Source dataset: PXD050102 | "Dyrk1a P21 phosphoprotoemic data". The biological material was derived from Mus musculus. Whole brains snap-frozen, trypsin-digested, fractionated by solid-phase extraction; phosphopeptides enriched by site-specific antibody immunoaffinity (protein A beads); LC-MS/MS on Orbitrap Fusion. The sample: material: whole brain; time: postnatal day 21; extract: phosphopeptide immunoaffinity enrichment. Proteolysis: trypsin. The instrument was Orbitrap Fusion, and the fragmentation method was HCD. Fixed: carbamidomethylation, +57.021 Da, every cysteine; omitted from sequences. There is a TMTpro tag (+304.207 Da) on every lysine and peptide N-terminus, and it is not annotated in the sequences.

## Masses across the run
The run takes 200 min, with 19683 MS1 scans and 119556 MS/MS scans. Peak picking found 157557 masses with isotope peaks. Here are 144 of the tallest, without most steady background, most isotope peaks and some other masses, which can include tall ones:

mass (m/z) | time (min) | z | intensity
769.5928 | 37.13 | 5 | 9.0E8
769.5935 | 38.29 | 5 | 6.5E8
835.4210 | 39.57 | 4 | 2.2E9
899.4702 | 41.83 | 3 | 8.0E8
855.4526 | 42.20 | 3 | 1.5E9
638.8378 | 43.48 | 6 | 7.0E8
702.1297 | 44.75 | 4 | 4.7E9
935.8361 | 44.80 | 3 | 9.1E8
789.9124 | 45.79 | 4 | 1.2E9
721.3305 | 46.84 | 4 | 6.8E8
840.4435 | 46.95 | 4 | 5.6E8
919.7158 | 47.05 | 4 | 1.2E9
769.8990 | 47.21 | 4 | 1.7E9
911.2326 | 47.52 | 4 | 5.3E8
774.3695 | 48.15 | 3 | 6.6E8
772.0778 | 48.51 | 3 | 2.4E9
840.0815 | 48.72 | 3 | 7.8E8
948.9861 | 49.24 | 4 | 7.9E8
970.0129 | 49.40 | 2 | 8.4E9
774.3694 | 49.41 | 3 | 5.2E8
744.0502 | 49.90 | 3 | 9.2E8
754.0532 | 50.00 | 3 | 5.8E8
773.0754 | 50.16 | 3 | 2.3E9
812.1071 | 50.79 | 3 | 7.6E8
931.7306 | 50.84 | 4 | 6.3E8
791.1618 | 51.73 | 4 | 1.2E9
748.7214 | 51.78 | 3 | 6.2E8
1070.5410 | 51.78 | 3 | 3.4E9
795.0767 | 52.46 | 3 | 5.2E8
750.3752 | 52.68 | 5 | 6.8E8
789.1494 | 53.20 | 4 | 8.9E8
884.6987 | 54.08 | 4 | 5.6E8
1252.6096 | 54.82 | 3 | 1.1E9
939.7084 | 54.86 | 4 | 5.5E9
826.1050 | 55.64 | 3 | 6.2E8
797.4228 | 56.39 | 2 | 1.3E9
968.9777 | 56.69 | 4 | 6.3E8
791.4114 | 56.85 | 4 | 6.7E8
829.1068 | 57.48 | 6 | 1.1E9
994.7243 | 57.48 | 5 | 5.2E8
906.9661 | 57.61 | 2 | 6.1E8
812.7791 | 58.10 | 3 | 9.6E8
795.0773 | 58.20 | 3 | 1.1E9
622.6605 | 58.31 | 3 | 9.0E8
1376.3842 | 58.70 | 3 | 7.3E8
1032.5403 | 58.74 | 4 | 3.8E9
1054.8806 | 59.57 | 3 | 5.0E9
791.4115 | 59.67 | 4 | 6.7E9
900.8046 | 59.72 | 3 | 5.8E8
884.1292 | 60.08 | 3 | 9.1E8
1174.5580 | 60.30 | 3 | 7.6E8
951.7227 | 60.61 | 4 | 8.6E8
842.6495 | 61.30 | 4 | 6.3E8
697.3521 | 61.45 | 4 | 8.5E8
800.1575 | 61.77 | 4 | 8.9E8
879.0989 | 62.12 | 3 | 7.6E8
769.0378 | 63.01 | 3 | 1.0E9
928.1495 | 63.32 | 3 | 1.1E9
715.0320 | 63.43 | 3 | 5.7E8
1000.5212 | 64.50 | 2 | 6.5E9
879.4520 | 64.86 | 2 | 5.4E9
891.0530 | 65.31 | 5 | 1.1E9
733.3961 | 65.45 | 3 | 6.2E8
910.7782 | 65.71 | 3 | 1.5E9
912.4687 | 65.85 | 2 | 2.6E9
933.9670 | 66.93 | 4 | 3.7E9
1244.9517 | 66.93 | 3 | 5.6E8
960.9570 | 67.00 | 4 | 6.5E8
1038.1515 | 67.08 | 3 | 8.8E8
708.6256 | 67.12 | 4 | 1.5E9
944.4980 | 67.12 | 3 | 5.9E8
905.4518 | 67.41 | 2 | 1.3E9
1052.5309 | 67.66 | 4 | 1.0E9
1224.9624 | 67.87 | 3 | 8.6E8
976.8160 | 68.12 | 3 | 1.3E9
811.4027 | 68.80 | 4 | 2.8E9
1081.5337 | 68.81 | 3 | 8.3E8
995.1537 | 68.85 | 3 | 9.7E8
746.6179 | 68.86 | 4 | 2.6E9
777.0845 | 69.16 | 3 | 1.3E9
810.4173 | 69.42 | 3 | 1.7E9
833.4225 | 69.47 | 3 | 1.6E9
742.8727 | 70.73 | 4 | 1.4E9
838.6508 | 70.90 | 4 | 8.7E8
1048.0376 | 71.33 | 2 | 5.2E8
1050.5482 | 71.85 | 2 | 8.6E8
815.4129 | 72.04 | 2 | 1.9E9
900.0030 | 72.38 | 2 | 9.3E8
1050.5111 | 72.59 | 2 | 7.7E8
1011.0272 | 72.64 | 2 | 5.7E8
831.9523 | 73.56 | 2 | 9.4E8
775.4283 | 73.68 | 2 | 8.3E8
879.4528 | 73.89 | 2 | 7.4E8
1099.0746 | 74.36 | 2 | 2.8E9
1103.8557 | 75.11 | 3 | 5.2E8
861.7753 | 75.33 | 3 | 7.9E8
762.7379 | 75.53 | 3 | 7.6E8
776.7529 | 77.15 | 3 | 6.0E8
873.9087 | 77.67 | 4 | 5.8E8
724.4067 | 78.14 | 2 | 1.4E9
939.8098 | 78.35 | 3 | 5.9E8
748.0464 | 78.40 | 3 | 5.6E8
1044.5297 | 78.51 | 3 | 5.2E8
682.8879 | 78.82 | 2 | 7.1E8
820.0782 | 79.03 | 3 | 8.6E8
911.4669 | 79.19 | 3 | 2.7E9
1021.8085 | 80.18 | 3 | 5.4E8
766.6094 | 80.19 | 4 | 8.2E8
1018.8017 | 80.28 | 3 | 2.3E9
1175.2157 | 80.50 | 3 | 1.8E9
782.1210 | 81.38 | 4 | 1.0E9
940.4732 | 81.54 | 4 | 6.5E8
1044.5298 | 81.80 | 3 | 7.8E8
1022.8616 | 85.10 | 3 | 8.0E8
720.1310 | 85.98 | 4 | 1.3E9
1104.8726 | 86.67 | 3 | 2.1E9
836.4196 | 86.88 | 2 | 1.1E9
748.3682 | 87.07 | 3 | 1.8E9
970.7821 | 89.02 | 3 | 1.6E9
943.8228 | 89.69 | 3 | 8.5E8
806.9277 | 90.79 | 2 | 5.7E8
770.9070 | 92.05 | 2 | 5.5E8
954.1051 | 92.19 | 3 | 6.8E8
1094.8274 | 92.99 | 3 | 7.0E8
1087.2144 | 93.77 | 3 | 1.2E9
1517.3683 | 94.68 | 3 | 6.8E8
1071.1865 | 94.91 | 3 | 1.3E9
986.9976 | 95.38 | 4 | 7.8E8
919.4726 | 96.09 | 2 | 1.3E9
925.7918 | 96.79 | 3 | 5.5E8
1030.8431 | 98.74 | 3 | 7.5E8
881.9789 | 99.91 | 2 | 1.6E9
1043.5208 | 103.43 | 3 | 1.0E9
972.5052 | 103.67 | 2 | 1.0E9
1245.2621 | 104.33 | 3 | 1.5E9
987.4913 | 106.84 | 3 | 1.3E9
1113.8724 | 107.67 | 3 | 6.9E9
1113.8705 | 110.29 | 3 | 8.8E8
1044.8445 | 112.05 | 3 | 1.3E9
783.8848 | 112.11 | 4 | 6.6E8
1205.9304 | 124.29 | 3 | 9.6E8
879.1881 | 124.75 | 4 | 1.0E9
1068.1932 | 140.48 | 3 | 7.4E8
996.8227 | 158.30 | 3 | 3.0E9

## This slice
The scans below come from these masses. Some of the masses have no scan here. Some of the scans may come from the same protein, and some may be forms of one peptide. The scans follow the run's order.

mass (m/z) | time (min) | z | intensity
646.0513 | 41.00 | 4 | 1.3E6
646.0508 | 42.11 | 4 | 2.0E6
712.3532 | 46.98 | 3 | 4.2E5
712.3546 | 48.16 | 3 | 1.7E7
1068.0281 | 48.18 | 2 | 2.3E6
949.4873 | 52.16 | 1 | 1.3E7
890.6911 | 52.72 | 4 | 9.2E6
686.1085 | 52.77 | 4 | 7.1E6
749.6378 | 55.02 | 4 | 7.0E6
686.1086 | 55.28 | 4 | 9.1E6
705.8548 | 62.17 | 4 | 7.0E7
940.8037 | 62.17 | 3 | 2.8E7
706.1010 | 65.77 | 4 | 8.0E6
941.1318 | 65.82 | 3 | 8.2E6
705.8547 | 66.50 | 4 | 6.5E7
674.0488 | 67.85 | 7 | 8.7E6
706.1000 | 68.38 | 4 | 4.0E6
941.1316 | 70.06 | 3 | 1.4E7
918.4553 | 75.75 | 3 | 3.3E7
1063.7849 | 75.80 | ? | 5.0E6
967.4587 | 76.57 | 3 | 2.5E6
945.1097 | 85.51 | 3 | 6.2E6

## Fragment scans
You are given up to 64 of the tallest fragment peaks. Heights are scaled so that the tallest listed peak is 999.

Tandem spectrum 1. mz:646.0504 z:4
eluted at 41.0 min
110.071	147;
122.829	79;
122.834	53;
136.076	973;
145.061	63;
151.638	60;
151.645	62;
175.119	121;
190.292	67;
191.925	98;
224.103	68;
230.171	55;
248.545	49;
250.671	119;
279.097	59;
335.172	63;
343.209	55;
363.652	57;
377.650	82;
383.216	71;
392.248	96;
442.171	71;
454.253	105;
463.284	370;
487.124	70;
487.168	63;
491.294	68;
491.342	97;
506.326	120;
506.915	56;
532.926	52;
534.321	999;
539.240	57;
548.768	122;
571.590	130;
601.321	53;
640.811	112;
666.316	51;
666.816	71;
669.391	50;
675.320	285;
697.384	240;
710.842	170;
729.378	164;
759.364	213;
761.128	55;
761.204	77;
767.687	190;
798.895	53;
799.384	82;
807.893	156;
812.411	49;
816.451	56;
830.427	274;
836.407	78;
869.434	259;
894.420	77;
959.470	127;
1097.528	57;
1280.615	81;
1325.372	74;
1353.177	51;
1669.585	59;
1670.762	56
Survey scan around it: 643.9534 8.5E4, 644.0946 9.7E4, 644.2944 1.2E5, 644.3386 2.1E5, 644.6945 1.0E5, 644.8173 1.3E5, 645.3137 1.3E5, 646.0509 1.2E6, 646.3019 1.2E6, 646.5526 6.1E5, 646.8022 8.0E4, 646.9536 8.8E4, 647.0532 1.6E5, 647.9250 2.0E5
Ions assigned: {"y1 +R": 175.119, "y3 +HA": 383.216, "y4 +A": 454.253, "y5 +F": 601.321, "y7 +GA": 729.378, "y8 +T": 830.427, "y9 +E": 959.470, "y10^2 +H": 548.768, "y12 +PS": 1280.615, "y12^2": 640.811, "y15^3 +PAS(ph)": 539.240, "y16^3 +P": 571.590, "b1 +S": 392.248, "b2 +A": 463.284, "b3 +A": 534.321, "b4 +Y": 697.384, "y8-H2O": 812.411, "y13-H3PO4^2": 675.320, "y14-H3PO4^2": 710.842, "y15-H3PO4^2": 759.364, "y16-H3PO4^2": 807.893, "y17-H3PO4^2": 836.407, "a3": 506.326, "a4": 669.391, "H immonium": 110.071, "Y immonium": 136.076}
Proposed peptide: SAAYNGPPAS(ph)PSHETGAFAHAR with an M+1 precursor
Estimated probability: 0.98

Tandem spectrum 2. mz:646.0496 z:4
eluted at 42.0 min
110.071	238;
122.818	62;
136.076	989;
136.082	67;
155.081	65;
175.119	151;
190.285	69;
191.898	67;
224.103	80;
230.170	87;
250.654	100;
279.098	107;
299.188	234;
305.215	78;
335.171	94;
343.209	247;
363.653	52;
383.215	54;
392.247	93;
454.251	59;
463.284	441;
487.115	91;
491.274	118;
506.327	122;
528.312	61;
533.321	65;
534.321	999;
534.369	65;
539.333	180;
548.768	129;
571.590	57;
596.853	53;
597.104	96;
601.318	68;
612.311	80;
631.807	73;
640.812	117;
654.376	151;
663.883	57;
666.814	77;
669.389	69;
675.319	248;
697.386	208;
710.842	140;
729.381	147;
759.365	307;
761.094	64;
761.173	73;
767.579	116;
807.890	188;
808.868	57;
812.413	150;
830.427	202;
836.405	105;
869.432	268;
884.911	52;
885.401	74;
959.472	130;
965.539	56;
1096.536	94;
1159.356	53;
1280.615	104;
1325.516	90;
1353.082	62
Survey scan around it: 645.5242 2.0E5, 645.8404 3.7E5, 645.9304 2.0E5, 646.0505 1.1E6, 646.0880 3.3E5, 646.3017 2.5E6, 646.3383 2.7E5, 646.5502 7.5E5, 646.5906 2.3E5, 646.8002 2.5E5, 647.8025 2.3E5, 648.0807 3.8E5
Ions assigned: {"y1 +R": 175.119, "y3 +HA": 383.215, "y4 +A": 454.251, "y5 +F": 601.318, "y7 +GA": 729.381, "y8 +T": 830.427, "y9 +E": 959.472, "y10 +H": 1096.536, "y10^2": 548.768, "y12 +PS": 1280.615, "y12^2": 640.812, "y16^3": 571.590, "b1 +S": 392.247, "b2 +A": 463.284, "b3 +A": 534.321, "b4 +Y": 697.386, "b5 +N(deam)": 812.413, "b6 +G": 869.432, "y12-H2O^2": 631.807, "y13-H3PO4^2": 675.319, "y14-H3PO4^2": 710.842, "y15-H3PO4^2": 759.365, "y16-H3PO4^2": 807.890, "y17-H3PO4^2": 836.405, "a3": 506.327, "a4": 669.389, "internal GP": 155.081, "internal YN(deam)": 279.098, "H immonium": 110.071, "Y immonium": 136.076, "intact tag": 305.215}
Proposed peptide: SAAYN(deam)GPPAS(ph)PSHETGAFAHAR
Estimated probability: 0.90

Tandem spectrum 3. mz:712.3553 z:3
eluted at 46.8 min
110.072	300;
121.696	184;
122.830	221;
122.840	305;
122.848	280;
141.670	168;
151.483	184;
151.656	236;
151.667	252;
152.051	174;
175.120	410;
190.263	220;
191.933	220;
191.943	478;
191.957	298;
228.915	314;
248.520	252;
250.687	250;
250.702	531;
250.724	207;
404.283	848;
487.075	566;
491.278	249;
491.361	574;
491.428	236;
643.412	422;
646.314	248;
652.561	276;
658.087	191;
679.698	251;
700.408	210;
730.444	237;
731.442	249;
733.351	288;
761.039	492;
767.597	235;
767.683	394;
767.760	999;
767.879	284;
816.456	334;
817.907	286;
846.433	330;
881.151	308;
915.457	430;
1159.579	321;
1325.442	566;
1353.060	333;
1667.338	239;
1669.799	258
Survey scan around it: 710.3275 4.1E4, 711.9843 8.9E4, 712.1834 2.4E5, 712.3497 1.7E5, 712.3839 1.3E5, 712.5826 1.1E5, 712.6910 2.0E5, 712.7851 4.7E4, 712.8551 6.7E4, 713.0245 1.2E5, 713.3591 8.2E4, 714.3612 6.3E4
Ions assigned: {"y1 +R": 175.120, "y6": 646.314, "y7 +S": 733.351, "y8 +I": 846.433, "b1 +V": 404.283, "b4 +PAA": 643.412, "b5 +S": 730.444, "y9-H3PO4": 915.457, "prec-H3PO4^3": 679.698, "H immonium": 110.072}
Proposed peptide: VPAASPSAHS(ph)ISASTPDR
Estimated probability: 0.85

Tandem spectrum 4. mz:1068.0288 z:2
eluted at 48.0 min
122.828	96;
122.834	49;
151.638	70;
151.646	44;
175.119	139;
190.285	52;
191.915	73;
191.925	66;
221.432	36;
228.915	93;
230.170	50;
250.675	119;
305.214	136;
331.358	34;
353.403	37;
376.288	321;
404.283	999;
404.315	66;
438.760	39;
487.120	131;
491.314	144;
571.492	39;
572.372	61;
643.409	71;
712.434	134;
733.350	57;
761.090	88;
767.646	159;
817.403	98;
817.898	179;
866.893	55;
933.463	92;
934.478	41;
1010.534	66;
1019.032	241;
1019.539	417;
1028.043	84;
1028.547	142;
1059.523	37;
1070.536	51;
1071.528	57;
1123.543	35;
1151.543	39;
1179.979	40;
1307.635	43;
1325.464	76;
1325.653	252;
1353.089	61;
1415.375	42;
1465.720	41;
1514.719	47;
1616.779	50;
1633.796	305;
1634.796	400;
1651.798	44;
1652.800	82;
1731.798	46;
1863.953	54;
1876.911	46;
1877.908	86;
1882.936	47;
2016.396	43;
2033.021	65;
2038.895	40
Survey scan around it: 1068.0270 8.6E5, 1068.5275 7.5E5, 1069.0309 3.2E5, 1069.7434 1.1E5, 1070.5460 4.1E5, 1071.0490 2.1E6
Same neutral mass as scan 3, at another charge. A modification may sit on another residue here, which would move the fragments between the two sites. Shared peaks include that scan's b1, b4, y1 and y7.
Ions assigned: {"y1 +R": 175.119, "y7": 733.350, "y9 +SI": 933.463, "y10 +H": 1070.536, "y13 +PSA": 1325.653, "y17": 1731.798, "b1 +V": 404.283, "b3 +PA": 572.372, "b4 +A": 643.409, "y11-H2O": 1123.543, "y13-H2O": 1307.635, "y15-H3PO4": 1465.720, "y17-H3PO4": 1633.796, "y17-H3PO4^2": 817.403, "b5-H3PO4": 712.434, "a1": 376.288, "prec-H3PO4^2": 1019.032, "prec-NH3^2": 1059.523, "intact tag": 305.214, "y17-H3PO4^2 M+1": 817.898, "prec-H3PO4^2 M+1": 1019.539, "y17-H3PO4 M+1": 1634.796}
Proposed peptide: VPAAS(ph)PSAHSISASTPDR
Estimated probability: 0.90

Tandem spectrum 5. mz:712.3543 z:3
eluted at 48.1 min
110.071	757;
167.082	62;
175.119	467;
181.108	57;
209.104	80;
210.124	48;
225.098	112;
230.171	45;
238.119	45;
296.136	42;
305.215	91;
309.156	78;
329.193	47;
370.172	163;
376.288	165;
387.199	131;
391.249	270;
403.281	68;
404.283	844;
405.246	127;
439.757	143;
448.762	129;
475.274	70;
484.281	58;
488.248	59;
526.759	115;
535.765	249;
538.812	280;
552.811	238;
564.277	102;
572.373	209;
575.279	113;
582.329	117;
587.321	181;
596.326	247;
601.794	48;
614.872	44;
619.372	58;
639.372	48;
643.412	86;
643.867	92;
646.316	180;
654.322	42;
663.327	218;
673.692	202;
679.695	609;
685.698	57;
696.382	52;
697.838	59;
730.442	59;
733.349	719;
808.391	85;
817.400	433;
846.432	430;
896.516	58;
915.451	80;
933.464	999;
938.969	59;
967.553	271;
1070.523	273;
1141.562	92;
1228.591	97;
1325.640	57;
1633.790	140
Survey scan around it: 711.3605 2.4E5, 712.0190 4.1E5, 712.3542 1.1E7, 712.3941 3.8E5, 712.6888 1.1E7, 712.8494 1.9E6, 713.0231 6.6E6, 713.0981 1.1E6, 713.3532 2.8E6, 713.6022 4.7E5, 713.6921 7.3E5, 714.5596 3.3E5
Same neutral mass as scan 4, at another charge and at about the same time. Shared peaks include that scan's b1, b3, b4, y1, y7, y9, y10 and y13.
Ions assigned: {"y1 +R": 175.119, "y3 +PD": 387.199, "y4 +T": 488.248, "y5 +S": 575.279, "y6 +A": 646.316, "y7 +S": 733.349, "y8 +I": 846.432, "y9 +S": 933.464, "y10 +H": 1070.523, "y10^2": 535.765, "y11 +A": 1141.562, "y12 +S": 1228.591, "y13 +P": 1325.640, "y13^2": 663.327, "b1 +V": 404.283, "b3 +PA": 572.373, "b4 +A": 643.412, "b9^2": 601.794, "y3-NH3": 370.172, "y9-H2O": 915.451, "y10-H2O^2": 526.759, "y13-H2O^2": 654.322, "y14-H3PO4^2": 697.838, "y17-H3PO4": 1633.790, "y17-H3PO4^2": 817.400, "b7-H3PO4": 896.516, "b8-H3PO4": 967.553, "b9-H3PO4^2": 552.811, "b10-H3PO4^2": 596.326, "b12-H3PO4^2": 696.382, "a1": 376.288, "prec-H3PO4^3": 679.695, "internal AH-CO": 181.108, "internal AH": 209.104, "internal HS": 225.098, "internal SAH": 296.136, "H immonium": 110.071, "intact tag": 305.215}
Proposed peptide: VPAAS(ph)PSAHSISASTPDR
Estimated probability: 0.99

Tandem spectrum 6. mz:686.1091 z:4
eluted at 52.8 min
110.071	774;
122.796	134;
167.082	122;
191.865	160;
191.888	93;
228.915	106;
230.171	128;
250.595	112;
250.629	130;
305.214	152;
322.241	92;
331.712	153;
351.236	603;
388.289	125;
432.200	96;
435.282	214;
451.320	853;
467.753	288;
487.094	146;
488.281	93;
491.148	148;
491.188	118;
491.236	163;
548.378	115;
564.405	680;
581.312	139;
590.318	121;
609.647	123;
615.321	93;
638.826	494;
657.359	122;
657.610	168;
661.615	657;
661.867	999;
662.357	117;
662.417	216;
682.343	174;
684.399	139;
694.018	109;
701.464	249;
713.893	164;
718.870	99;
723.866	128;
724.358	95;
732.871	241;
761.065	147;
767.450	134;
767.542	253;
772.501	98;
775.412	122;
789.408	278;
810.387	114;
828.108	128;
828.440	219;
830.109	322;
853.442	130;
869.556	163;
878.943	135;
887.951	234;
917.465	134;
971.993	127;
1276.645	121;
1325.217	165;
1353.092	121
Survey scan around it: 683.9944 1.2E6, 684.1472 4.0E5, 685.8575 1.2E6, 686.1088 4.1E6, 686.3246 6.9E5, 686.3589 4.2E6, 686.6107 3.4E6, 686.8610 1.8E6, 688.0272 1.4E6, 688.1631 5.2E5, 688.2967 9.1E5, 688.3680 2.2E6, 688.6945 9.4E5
Ions assigned: {"y1 +K": 451.320, "y2 +L": 564.405, "y3 +H": 701.464, "y3^2": 351.236, "y4 +A": 772.501, "y5 +P": 869.556, "y5^2": 435.282, "b6^2": 467.753, "b8^2 +LN": 581.312, "b9 +N(deam)": 1276.645, "b9^2": 638.826, "y10-H3PO4^2": 684.399, "b6-NH3": 917.465, "b11-H3PO4^2": 723.866, "b14-H3PO4^2": 887.951, "b16-H3PO4^2": 971.993, "prec-H3PO4^4": 661.615, "H immonium": 110.071, "intact tag": 305.214, "prec-H3PO4^4 M+1": 661.867}
Proposed peptide: SRPSSDLNN(deam)S(ph)TLQSPAHLK
Estimated probability: 0.90

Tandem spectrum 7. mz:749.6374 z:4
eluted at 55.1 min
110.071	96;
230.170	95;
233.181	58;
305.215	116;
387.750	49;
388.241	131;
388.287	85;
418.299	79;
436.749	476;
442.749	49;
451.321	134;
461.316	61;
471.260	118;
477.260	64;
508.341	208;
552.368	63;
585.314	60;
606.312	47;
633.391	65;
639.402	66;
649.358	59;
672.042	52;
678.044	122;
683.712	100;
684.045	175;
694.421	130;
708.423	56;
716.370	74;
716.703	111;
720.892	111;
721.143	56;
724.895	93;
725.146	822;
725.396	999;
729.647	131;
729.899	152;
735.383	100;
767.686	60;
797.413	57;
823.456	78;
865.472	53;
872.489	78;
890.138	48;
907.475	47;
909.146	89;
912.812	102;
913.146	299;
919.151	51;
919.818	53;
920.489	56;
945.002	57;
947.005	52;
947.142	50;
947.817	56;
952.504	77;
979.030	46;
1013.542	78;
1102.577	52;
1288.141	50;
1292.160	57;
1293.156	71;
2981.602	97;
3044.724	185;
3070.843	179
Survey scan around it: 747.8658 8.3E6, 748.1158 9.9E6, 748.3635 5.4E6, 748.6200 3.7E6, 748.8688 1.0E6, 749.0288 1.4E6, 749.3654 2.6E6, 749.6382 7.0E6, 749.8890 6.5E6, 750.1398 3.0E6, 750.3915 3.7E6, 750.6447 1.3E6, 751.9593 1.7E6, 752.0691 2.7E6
Ions assigned: {"y1 +K": 451.321, "y2 +G": 508.341, "y3 +W": 694.421, "y4 +E": 823.456, "y5 +E": 952.504, "y11^2": 979.030, "b1 +R": 461.316, "b5": 872.489, "b5^2": 436.749, "y10-H2O^2": 920.489, "y12-H3PO4^2": 1013.542, "b6-H3PO4^2": 471.260, "b8-H3PO4^2": 585.314, "b14-H3PO4^2": 1102.577, "prec-H3PO4^4": 725.146, "intact tag": 305.215, "prec-H3PO4^4 M+1": 725.396}
Proposed peptide: RPQAN(deam)S(ph)VESEQKEEWGK
Estimated probability: 0.85

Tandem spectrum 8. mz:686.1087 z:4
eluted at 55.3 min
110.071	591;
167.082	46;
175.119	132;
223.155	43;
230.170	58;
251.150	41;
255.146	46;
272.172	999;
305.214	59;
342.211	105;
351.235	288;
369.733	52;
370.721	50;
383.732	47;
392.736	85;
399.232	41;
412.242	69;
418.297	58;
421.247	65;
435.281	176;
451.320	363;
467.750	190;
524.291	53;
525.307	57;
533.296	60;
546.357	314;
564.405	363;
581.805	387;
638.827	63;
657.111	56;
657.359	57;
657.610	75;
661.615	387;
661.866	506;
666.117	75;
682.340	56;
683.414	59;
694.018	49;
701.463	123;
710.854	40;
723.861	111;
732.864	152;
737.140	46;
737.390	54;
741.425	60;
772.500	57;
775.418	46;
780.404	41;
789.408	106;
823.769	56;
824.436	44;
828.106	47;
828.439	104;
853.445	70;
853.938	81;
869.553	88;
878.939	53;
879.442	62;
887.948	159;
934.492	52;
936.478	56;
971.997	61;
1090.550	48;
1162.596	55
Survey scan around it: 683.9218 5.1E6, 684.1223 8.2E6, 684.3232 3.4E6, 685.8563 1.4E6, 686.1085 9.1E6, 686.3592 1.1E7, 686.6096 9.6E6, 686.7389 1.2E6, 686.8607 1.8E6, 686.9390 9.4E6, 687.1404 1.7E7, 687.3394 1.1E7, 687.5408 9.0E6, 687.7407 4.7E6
The same precursor as scan 6, but 2 min later. A modification may sit on another residue here, which would move the fragments between the two sites. Shared peaks include scan 6's b9^2, y1, y2, y3, y3^2, y4, y5 and y5^2.
Ions assigned: {"y1 +K": 451.320, "y2 +L": 564.405, "y3 +H": 701.463, "y3^2": 351.235, "y4 +A": 772.500, "y5 +P": 869.553, "y5^2": 435.281, "b6": 934.492, "b6^2": 467.750, "b7^2 +L": 524.291, "b8 +N(deam)": 1162.596, "b8^2": 581.805, "b9^2 +N": 638.827, "b10^2 +S": 682.340, "y11-H3PO4^2": 741.425, "b11-H3PO4^2": 723.861, "b12-H3PO4^2": 780.404, "b14-H3PO4^2": 887.948, "b15-H3PO4^2": 936.478, "b16-H3PO4^2": 971.997, "prec-H3PO4^4": 661.615, "internal HL-CO": 223.155, "internal HL": 251.150, "H immonium": 110.071, "intact tag": 305.214, "prec-H3PO4^4 M+1": 661.866}
Proposed peptide: SRPSSDLN(deam)NST(ph)LQSPAHLK
Estimated probability: 0.90

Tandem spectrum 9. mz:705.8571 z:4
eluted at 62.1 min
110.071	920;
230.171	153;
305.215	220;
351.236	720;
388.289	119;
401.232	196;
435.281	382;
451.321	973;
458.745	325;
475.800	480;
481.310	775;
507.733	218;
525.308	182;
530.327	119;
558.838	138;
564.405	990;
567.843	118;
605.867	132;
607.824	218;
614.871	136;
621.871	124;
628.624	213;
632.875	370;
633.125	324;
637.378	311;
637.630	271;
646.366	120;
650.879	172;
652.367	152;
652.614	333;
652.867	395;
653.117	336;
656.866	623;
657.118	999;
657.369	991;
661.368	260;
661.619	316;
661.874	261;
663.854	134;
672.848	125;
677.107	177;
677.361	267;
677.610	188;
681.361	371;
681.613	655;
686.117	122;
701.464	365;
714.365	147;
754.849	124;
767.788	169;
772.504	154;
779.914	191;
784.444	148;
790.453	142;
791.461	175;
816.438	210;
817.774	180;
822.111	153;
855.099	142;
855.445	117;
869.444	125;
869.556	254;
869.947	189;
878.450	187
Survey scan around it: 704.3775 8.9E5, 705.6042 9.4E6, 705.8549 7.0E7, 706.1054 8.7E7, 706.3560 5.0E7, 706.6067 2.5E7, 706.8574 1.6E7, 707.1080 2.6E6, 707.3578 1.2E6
Relative to scan 6, this peptide measures about 78.99 Da heavier. The peaks in common include scan 6's y1, y2, y3, y3^2, y4, y5 and y5^2.
Ions assigned: {"y1 +K": 451.321, "y2 +L": 564.405, "y3 +H": 701.464, "y3^2": 351.236, "y4 +A": 772.504, "y5 +P": 869.556, "y5^2": 435.281, "b6^2": 507.733, "b5-H3PO4^2": 401.232, "b6-H3PO4^2": 458.745, "b10-H3PO4^2": 672.848, "b12-H3PO4^2": 779.914, "prec-H3PO4^4": 681.361, "H immonium": 110.071, "intact tag": 305.215, "prec-H3PO4^4 M+1": 681.613}
Proposed peptide: SRPSS(ph)DLNNSTLQS(ph)PAHLK
Estimated probability: 0.65
Close rivals: S(ph)RPSSDLNNSTLQS(ph)PAHLK, 0.15; SRPS(ph)SDLNNSTLQS(ph)PAHLK, 0.15
These differ only in where the modification sits.

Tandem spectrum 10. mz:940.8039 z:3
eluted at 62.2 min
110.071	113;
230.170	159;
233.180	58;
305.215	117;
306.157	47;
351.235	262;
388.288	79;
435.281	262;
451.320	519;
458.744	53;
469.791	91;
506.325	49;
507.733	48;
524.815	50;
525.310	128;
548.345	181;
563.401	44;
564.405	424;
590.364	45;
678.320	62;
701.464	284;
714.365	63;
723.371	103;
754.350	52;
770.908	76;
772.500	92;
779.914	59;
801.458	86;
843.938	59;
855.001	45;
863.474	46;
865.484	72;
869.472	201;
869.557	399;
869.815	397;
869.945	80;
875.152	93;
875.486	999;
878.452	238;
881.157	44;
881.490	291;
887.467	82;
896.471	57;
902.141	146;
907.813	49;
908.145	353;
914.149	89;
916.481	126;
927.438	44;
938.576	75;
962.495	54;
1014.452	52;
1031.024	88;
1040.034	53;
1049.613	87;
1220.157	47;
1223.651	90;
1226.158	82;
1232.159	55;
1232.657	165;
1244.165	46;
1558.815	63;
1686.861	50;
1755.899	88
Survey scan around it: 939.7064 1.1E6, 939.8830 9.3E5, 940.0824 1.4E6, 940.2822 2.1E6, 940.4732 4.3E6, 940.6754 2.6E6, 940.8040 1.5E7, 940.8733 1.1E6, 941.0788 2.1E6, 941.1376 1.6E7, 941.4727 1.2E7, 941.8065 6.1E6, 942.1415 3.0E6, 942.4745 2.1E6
Against scan 6, this peptide measures about 78.98 Da heavier. The peaks in common include scan 6's y1, y2, y3, y3^2, y4, y5 and y5^2. Moved by the same mass, divided by the ion's charge: that scan's b9^2 to 678.320.
Ions assigned: {"y1 +K": 451.320, "y2 +L": 564.405, "y3 +H": 701.464, "y3^2": 351.235, "y4 +A": 772.500, "y5 +P": 869.557, "y5^2": 435.281, "b2 +SR": 548.345, "b6": 1014.452, "b6^2": 507.733, "b9^2 +LNN": 678.320, "y6-H3PO4": 938.576, "y6-H3PO4^2": 469.791, "y8-H3PO4^2": 590.364, "b5-H3PO4": 801.458, "b6-H3PO4": 916.481, "b6-H3PO4^2": 458.744, "b11-H3PO4^2": 723.371, "b12-H3PO4": 1558.815, "b12-H3PO4^2": 779.914, "b13-H3PO4": 1686.861, "b13-H3PO4^2": 843.938, "b14-H3PO4^2": 927.438, "prec-H3PO4^3": 908.145, "internal PAH": 306.157, "H immonium": 110.071, "intact tag": 305.215}
Proposed peptide: SRPSS(ph)DLNNSTLQS(ph)PAHLK
Estimated probability: 0.50
Close rivals: SRPS(ph)SDLNNSTLQS(ph)PAHLK, 0.45
These differ only in where the modification sits.

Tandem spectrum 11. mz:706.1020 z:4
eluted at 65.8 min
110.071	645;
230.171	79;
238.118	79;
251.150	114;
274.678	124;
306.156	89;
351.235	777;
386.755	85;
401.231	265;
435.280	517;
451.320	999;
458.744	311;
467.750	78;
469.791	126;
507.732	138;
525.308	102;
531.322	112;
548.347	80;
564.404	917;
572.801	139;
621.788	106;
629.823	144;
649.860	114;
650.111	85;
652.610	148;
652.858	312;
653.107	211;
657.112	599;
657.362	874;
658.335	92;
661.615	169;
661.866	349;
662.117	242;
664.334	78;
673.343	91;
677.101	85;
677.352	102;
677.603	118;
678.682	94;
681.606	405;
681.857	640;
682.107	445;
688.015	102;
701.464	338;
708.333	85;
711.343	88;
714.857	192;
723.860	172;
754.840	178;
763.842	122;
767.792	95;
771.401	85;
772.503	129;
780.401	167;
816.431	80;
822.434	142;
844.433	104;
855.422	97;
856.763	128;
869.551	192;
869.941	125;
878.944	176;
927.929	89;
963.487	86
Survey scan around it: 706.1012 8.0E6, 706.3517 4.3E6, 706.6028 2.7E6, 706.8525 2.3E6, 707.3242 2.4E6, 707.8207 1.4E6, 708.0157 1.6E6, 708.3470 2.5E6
Ions assigned: {"y1 +K": 451.320, "y2 +L": 564.404, "y3 +H": 701.464, "y3^2": 351.235, "y4 +A": 772.503, "y4^2": 386.755, "y5 +P": 869.551, "y5^2": 435.280, "b2 +SR": 548.347, "b2^2": 274.678, "b6^2": 507.732, "y6-H3PO4^2": 469.791, "b2-NH3": 531.322, "b5-H3PO4^2": 401.231, "b6-H3PO4^2": 458.744, "b11-NH3^2": 763.842, "internal HL": 251.150, "internal PAH": 306.156, "H immonium": 110.071}
Proposed peptide: SRPSS(ph)DLNNSTLQS(ph)PAHLK with an M+1 precursor
Estimated probability: 0.50
Close rivals: SRPS(ph)SDLNNSTLQS(ph)PAHLK with an M+1 precursor, 0.20; SRPSSDLN(deam)NST(ph)LQS(ph)PAHLK, 0.10; SRPSSDLNN(deam)ST(ph)LQS(ph)PAHLK, 0.10

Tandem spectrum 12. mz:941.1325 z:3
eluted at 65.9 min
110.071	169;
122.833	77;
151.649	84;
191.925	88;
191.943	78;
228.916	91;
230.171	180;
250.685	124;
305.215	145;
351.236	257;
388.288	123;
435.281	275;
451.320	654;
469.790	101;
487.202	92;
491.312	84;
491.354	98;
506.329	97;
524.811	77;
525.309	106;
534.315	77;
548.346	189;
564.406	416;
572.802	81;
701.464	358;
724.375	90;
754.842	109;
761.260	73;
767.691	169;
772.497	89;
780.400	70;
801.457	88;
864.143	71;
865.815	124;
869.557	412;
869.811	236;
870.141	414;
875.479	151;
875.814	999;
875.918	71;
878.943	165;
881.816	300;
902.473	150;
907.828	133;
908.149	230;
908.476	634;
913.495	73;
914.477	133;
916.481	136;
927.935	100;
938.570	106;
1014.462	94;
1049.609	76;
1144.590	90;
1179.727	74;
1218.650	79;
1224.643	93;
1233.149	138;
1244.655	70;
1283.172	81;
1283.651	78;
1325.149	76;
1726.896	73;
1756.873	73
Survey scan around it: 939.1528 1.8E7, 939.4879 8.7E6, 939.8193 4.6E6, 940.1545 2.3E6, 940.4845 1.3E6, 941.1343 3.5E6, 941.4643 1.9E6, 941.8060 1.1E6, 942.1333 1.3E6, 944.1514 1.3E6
Ions assigned: {"y1 +K": 451.320, "y2 +L": 564.406, "y3 +H": 701.464, "y3^2": 351.236, "y4 +A": 772.497, "y5 +P": 869.557, "y5^2": 435.281, "b2 +SR": 548.346, "b6": 1014.462, "y6-H3PO4": 938.570, "y6-H3PO4^2": 469.790, "y8-H3PO4": 1179.727, "b5-H3PO4": 801.457, "b6-H3PO4": 916.481, "prec-H3PO4^3": 908.149, "H immonium": 110.071, "intact tag": 305.215, "prec-H3PO4^3 M+1": 908.476}
Proposed peptide: SRPSS(ph)DLNNSTLQS(ph)PAHLK with an M+1 precursor
Estimated probability: 0.50
Close rivals: SRPS(ph)SDLNNSTLQS(ph)PAHLK with an M+1 precursor, 0.30; SRPS(ph)SDLN(deam)NS(ph)TLQSPAHLK, 0.10

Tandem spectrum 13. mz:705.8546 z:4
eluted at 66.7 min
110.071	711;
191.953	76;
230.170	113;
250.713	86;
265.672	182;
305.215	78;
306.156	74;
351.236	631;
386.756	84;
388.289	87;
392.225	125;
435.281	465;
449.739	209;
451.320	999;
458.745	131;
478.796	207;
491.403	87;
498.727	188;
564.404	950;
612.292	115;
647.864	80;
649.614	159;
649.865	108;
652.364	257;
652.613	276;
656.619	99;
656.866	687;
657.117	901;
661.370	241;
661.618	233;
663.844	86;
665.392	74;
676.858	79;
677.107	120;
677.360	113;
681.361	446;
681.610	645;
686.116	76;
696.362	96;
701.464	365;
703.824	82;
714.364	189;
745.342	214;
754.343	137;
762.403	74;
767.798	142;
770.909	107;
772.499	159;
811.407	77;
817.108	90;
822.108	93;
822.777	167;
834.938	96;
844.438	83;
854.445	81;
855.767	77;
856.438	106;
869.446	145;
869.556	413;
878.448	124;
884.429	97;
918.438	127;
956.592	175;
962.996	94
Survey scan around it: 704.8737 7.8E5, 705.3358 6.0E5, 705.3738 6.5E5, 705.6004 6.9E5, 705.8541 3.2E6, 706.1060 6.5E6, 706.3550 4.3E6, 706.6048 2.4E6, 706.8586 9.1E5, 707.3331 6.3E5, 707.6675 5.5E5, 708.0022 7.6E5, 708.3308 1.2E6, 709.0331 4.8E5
Relative to scan 6, this peptide measures about 78.98 Da heavier. Recurring here: that scan's y1, y2, y3, y3^2, y4, y5 and y5^2.
Ions assigned: {"y1 +K": 451.320, "y2 +L": 564.404, "y3 +H": 701.464, "y3^2": 351.236, "y4 +A": 772.499, "y4^2": 386.756, "y5 +P": 869.556, "y5^2": 435.281, "y6 +S": 956.592, "y6^2": 478.796, "b2-H3PO4^2": 265.672, "b6-H3PO4^2": 498.727, "b8-H3PO4^2": 612.292, "prec-H3PO4^4": 681.361, "internal PAH": 306.156, "H immonium": 110.071, "intact tag": 305.215, "prec-H3PO4^4 M+1": 681.610}
Proposed peptide: S(ph)RPSS(ph)DLNNSTLQSPAHLK
Estimated probability: 0.60
Close rivals: S(ph)RPS(ph)SDLNNSTLQSPAHLK, 0.25; SRPS(ph)S(ph)DLNNSTLQSPAHLK, 0.05
These differ only in where the modification sits.

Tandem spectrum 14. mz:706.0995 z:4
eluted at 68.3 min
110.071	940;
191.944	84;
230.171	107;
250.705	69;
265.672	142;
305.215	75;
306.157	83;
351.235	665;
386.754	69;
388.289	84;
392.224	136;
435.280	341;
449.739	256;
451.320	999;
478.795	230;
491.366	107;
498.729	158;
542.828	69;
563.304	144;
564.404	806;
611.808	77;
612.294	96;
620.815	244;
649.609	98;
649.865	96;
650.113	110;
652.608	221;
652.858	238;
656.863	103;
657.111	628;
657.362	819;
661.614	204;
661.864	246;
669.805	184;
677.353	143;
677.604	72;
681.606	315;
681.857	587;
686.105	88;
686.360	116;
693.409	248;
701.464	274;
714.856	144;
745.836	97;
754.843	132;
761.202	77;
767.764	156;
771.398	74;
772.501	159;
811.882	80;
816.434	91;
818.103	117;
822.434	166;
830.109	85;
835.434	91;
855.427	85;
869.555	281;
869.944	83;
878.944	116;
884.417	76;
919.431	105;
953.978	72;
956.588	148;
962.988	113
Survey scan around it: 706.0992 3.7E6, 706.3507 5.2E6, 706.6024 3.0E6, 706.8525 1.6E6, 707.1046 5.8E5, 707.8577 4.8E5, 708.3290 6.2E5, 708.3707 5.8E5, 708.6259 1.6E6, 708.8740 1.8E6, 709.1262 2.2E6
Compared with scan 6, this peptide measures about 79.96 Da heavier. The peaks in common include scan 6's y1, y2, y3, y3^2, y4, y5 and y5^2.
Ions assigned: {"y1 +K": 451.320, "y2 +L": 564.404, "y3 +H": 701.464, "y3^2": 351.235, "y4 +A": 772.501, "y4^2": 386.754, "y5 +P": 869.555, "y5^2": 435.280, "y6 +S": 956.588, "y6^2": 478.795, "y7^2 +Q": 542.828, "y10^2 +STL": 693.409, "b2-H3PO4^2": 265.672, "b6-H3PO4^2": 498.729, "b8-H3PO4^2": 612.294, "b9-H3PO4^2": 669.805, "b13-H3PO4^2": 884.417, "prec-H3PO4^4": 681.606, "internal PAH": 306.157, "H immonium": 110.071, "intact tag": 305.215, "prec-H3PO4^4 M+1": 681.857}
Proposed peptide: S(ph)RPS(ph)SDLNN(deam)STLQSPAHLK
Estimated probability: 0.80
Close rivals: S(ph)RPS(ph)SDLN(deam)NSTLQSPAHLK, 0.05

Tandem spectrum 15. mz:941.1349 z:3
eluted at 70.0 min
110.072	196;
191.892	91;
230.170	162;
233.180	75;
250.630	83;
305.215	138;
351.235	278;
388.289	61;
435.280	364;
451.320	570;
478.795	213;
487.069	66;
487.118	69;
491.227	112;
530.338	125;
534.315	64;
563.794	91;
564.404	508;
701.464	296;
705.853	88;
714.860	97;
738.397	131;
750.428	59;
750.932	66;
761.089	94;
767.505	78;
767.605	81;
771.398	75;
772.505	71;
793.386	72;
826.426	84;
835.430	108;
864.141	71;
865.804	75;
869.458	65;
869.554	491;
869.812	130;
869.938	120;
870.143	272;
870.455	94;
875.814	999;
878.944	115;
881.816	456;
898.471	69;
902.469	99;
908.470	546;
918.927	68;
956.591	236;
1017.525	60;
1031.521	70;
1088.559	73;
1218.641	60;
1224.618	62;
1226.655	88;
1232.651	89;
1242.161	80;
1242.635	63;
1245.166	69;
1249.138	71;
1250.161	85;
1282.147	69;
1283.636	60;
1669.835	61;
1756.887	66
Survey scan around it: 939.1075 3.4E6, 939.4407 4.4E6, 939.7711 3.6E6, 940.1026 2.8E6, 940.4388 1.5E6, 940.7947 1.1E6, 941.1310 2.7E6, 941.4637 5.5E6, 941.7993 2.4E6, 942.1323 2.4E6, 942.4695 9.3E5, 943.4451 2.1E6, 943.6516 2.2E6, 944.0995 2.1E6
Ions assigned: {"y1 +K": 451.320, "y2 +L": 564.404, "y3 +H": 701.464, "y3^2": 351.235, "y4 +A": 772.505, "y5 +P": 869.554, "y5^2": 435.280, "y6 +S": 956.591, "y6^2": 478.795, "y11^2": 750.428, "y7-NH3^2": 534.315, "b2-H3PO4": 530.338, "H immonium": 110.072, "intact tag": 305.215, "y11^2 M+1": 750.932}
Proposed peptide: S(ph)RPSS(ph)DLNNSTLQSPAHLK with an M+1 precursor
Estimated probability: 0.35
Close rivals: SRPS(ph)S(ph)DLNNSTLQSPAHLK with an M+1 precursor, 0.20; S(ph)RPS(ph)SDLNNSTLQSPAHLK with an M+1 precursor, 0.15
These differ only in where the modification sits.

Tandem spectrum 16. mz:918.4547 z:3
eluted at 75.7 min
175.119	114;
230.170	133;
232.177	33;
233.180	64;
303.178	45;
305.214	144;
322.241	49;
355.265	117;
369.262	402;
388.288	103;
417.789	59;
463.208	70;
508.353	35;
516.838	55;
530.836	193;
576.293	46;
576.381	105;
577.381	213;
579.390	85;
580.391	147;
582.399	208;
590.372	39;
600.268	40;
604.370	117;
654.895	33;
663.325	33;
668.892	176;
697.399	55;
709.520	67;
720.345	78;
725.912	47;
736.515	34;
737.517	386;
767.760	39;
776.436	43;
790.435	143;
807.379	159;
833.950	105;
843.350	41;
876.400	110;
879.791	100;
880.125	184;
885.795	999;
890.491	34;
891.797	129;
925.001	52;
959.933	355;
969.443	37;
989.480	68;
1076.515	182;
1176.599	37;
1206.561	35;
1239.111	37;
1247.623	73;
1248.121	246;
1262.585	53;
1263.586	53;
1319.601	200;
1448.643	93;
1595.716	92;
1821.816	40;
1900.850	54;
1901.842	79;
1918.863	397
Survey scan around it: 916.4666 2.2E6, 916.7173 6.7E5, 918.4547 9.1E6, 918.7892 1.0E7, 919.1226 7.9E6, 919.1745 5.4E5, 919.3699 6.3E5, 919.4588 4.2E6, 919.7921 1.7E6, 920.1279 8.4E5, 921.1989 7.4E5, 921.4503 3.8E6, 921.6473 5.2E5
Ions assigned: {"y1 +R": 175.119, "y2 +Q": 303.178, "y3 +C": 463.208, "y4 +L": 576.293, "y5 +S": 663.325, "y6 +G": 720.345, "y7 +S": 807.379, "b1 +K": 737.517, "b1^2": 369.262, "b2^2 +P": 417.789, "b4^2 +PE": 530.836, "b5^2 +F": 604.370, "b6^2 +E": 668.892, "b7^2 +G": 697.399, "b8^2 +G": 725.912, "b9^2 +E": 790.435, "b10^2 +S": 833.950, "b11^2 +L": 890.491, "y8-H3PO4": 876.400, "y9-H3PO4": 989.480, "y10-H3PO4": 1076.515, "y12-H3PO4": 1262.585, "y13-H3PO4": 1319.601, "y14-H3PO4": 1448.643, "y15-H3PO4": 1595.716, "y17-H3PO4": 1821.816, "y18-H3PO4": 1918.863, "y18-H3PO4^2": 959.933, "b12-H3PO4^2": 925.001, "a1": 709.520, "prec-H3PO4^3": 885.795, "internal PPEFE": 600.268, "intact tag": 305.214, "y12-H3PO4 M+1": 1263.586}
Proposed peptide: KPPEFEGGESLS(ph)SGSLCQR
Estimated probability: 0.98

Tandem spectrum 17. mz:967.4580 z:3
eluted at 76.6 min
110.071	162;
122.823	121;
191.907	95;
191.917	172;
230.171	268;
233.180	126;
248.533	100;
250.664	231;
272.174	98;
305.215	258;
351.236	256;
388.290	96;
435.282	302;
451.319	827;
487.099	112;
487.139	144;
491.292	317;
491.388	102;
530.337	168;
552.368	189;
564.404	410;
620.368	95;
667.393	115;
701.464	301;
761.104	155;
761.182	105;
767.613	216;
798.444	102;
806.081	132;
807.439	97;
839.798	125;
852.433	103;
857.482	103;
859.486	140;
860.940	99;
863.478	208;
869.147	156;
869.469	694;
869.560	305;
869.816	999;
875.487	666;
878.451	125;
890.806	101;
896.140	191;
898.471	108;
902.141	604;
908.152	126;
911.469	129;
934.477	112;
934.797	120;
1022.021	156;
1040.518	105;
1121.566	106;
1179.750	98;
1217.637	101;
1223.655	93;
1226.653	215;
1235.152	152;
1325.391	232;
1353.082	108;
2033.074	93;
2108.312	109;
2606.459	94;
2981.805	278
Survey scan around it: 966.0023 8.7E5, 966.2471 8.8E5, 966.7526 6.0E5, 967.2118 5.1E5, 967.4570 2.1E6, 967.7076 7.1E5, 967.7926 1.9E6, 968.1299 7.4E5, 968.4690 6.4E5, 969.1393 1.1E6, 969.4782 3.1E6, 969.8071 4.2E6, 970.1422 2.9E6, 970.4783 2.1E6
Ions assigned: {"y1 +K": 451.319, "y2 +L": 564.404, "y3 +H": 701.464, "y3^2": 351.236, "y5 +PA": 869.560, "y5^2": 435.282, "y12-H3PO4^2": 798.444, "b2-H3PO4": 530.337, "prec-H3PO4^3": 934.797, "H immonium": 110.071, "intact tag": 305.215}
Proposed peptide: S(ph)RPSS(ph)DLNNSTLQS(ph)PAHLK
Estimated probability: 0.25
Close rivals: SRPS(ph)S(ph)DLNNSTLQS(ph)PAHLK, 0.15; S(ph)RPS(ph)SDLNNSTLQS(ph)PAHLK, 0.10; S(ph)RPSS(ph)DLNNS(ph)TLQSPAHLK, 0.05
These differ only in where the modification sits.

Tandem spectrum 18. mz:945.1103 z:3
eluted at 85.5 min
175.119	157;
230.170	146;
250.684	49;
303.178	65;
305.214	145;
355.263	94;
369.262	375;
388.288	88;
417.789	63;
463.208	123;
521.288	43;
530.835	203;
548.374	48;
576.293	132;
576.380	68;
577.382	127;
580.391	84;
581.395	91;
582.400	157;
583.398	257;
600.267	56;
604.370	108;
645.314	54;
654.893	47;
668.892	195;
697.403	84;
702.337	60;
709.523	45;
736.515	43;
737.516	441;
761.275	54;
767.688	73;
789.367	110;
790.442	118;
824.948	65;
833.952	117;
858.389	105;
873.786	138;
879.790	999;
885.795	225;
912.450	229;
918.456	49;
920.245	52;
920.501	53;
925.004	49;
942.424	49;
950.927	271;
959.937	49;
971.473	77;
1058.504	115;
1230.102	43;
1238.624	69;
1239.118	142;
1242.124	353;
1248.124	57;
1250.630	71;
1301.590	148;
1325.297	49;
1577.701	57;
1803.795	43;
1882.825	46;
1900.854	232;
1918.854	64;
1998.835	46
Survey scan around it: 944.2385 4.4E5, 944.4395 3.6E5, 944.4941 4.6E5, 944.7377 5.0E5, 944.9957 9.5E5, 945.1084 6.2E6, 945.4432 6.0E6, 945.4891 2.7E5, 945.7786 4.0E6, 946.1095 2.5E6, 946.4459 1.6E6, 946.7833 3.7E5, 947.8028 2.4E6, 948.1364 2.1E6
Against scan 16, this peptide measures about 79.97 Da heavier. Shared peaks include scan 16's b6^2, b7^2, b9^2, b10^2, y1, y2, y3 and y4.
Ions assigned: {"y1 +R": 175.119, "y2 +Q": 303.178, "y3 +C": 463.208, "y4 +L": 576.293, "b1 +K": 737.516, "b1^2": 369.262, "b2^2 +P": 417.789, "b4^2 +PE": 530.835, "b5^2 +F": 604.370, "b6^2 +E": 668.892, "b7^2 +G": 697.403, "b9^2 +GE": 790.442, "b10^2 +S": 833.952, "y5-H3PO4": 645.314, "y6-H3PO4": 702.337, "y7-H3PO4": 789.367, "y18-H3PO4": 1998.835, "b10-H2O^2": 824.948, "b12-H3PO4^2": 925.004, "a1": 709.523, "prec-H3PO4^3": 912.450, "internal PPEFE": 600.267, "intact tag": 305.214}
Proposed peptide: KPPEFEGGESLS(ph)SGS(ph)LCQR
Estimated probability: 0.65
Close rivals: KPPEFEGGES(ph)LSSGS(ph)LCQR, 0.30
These differ only in where the modification sits.

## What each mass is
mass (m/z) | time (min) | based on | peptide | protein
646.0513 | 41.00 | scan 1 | SAAYNGPPAS(ph)PSHETGAFAHAR with an M+1 precursor | Mark1
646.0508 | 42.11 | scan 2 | SAAYN(deam)GPPAS(ph)PSHETGAFAHAR | Mark1
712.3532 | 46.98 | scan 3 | VPAASPSAHS(ph)ISASTPDR | Mark1
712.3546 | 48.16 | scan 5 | VPAAS(ph)PSAHSISASTPDR | Mark1
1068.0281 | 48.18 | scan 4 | VPAAS(ph)PSAHSISASTPDR | Mark1
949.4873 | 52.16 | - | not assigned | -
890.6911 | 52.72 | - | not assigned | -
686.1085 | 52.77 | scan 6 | SRPSSDLNN(deam)S(ph)TLQSPAHLK | Mark1
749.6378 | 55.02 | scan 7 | RPQAN(deam)S(ph)VESEQKEEWGK | Mark1
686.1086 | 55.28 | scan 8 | SRPSSDLN(deam)NST(ph)LQSPAHLK | Mark1
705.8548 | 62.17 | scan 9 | SRPSS(ph)DLNNSTLQS(ph)PAHLK (site uncertain) | Mark1
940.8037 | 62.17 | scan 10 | SRPSS(ph)DLNNSTLQS(ph)PAHLK (site uncertain) | Mark1
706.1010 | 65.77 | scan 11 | SRPSS(ph)DLNNSTLQS(ph)PAHLK with an M+1 precursor (modification uncertain) | Mark1
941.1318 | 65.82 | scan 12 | SRPSS(ph)DLNNSTLQS(ph)PAHLK with an M+1 precursor (modification uncertain) | Mark1
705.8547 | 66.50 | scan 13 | S(ph)RPSS(ph)DLNNSTLQSPAHLK (site uncertain) | Mark1
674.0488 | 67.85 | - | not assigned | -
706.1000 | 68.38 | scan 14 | S(ph)RPS(ph)SDLNN(deam)STLQSPAHLK (uncertain) | Mark1
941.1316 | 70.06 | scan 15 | S(ph)RPSS(ph)DLNNSTLQSPAHLK with an M+1 precursor (only a guess) | Mark1, if the peptide is right
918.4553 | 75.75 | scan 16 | KPPEFEGGESLS(ph)SGSLCQR | Mark1
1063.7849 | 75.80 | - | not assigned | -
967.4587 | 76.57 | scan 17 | S(ph)RPSS(ph)DLNNSTLQS(ph)PAHLK (only a guess) | Mark1, if the peptide is right
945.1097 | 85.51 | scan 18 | KPPEFEGGESLS(ph)SGS(ph)LCQR (site uncertain) | Mark1

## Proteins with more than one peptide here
- Scans 1, 2, 3, 4, 5, 6, 7, 8, 9, 10, 11, 12, 13, 14, 16 and 18: 5 peptides of Serine/threonine-protein kinase MARK1 (Mark1, Q8VHJ5). These scans cover residues 371-408, 439-455, 584-601 and 624-645 of its 795 residues. Scans 15 and 17 may belong here too.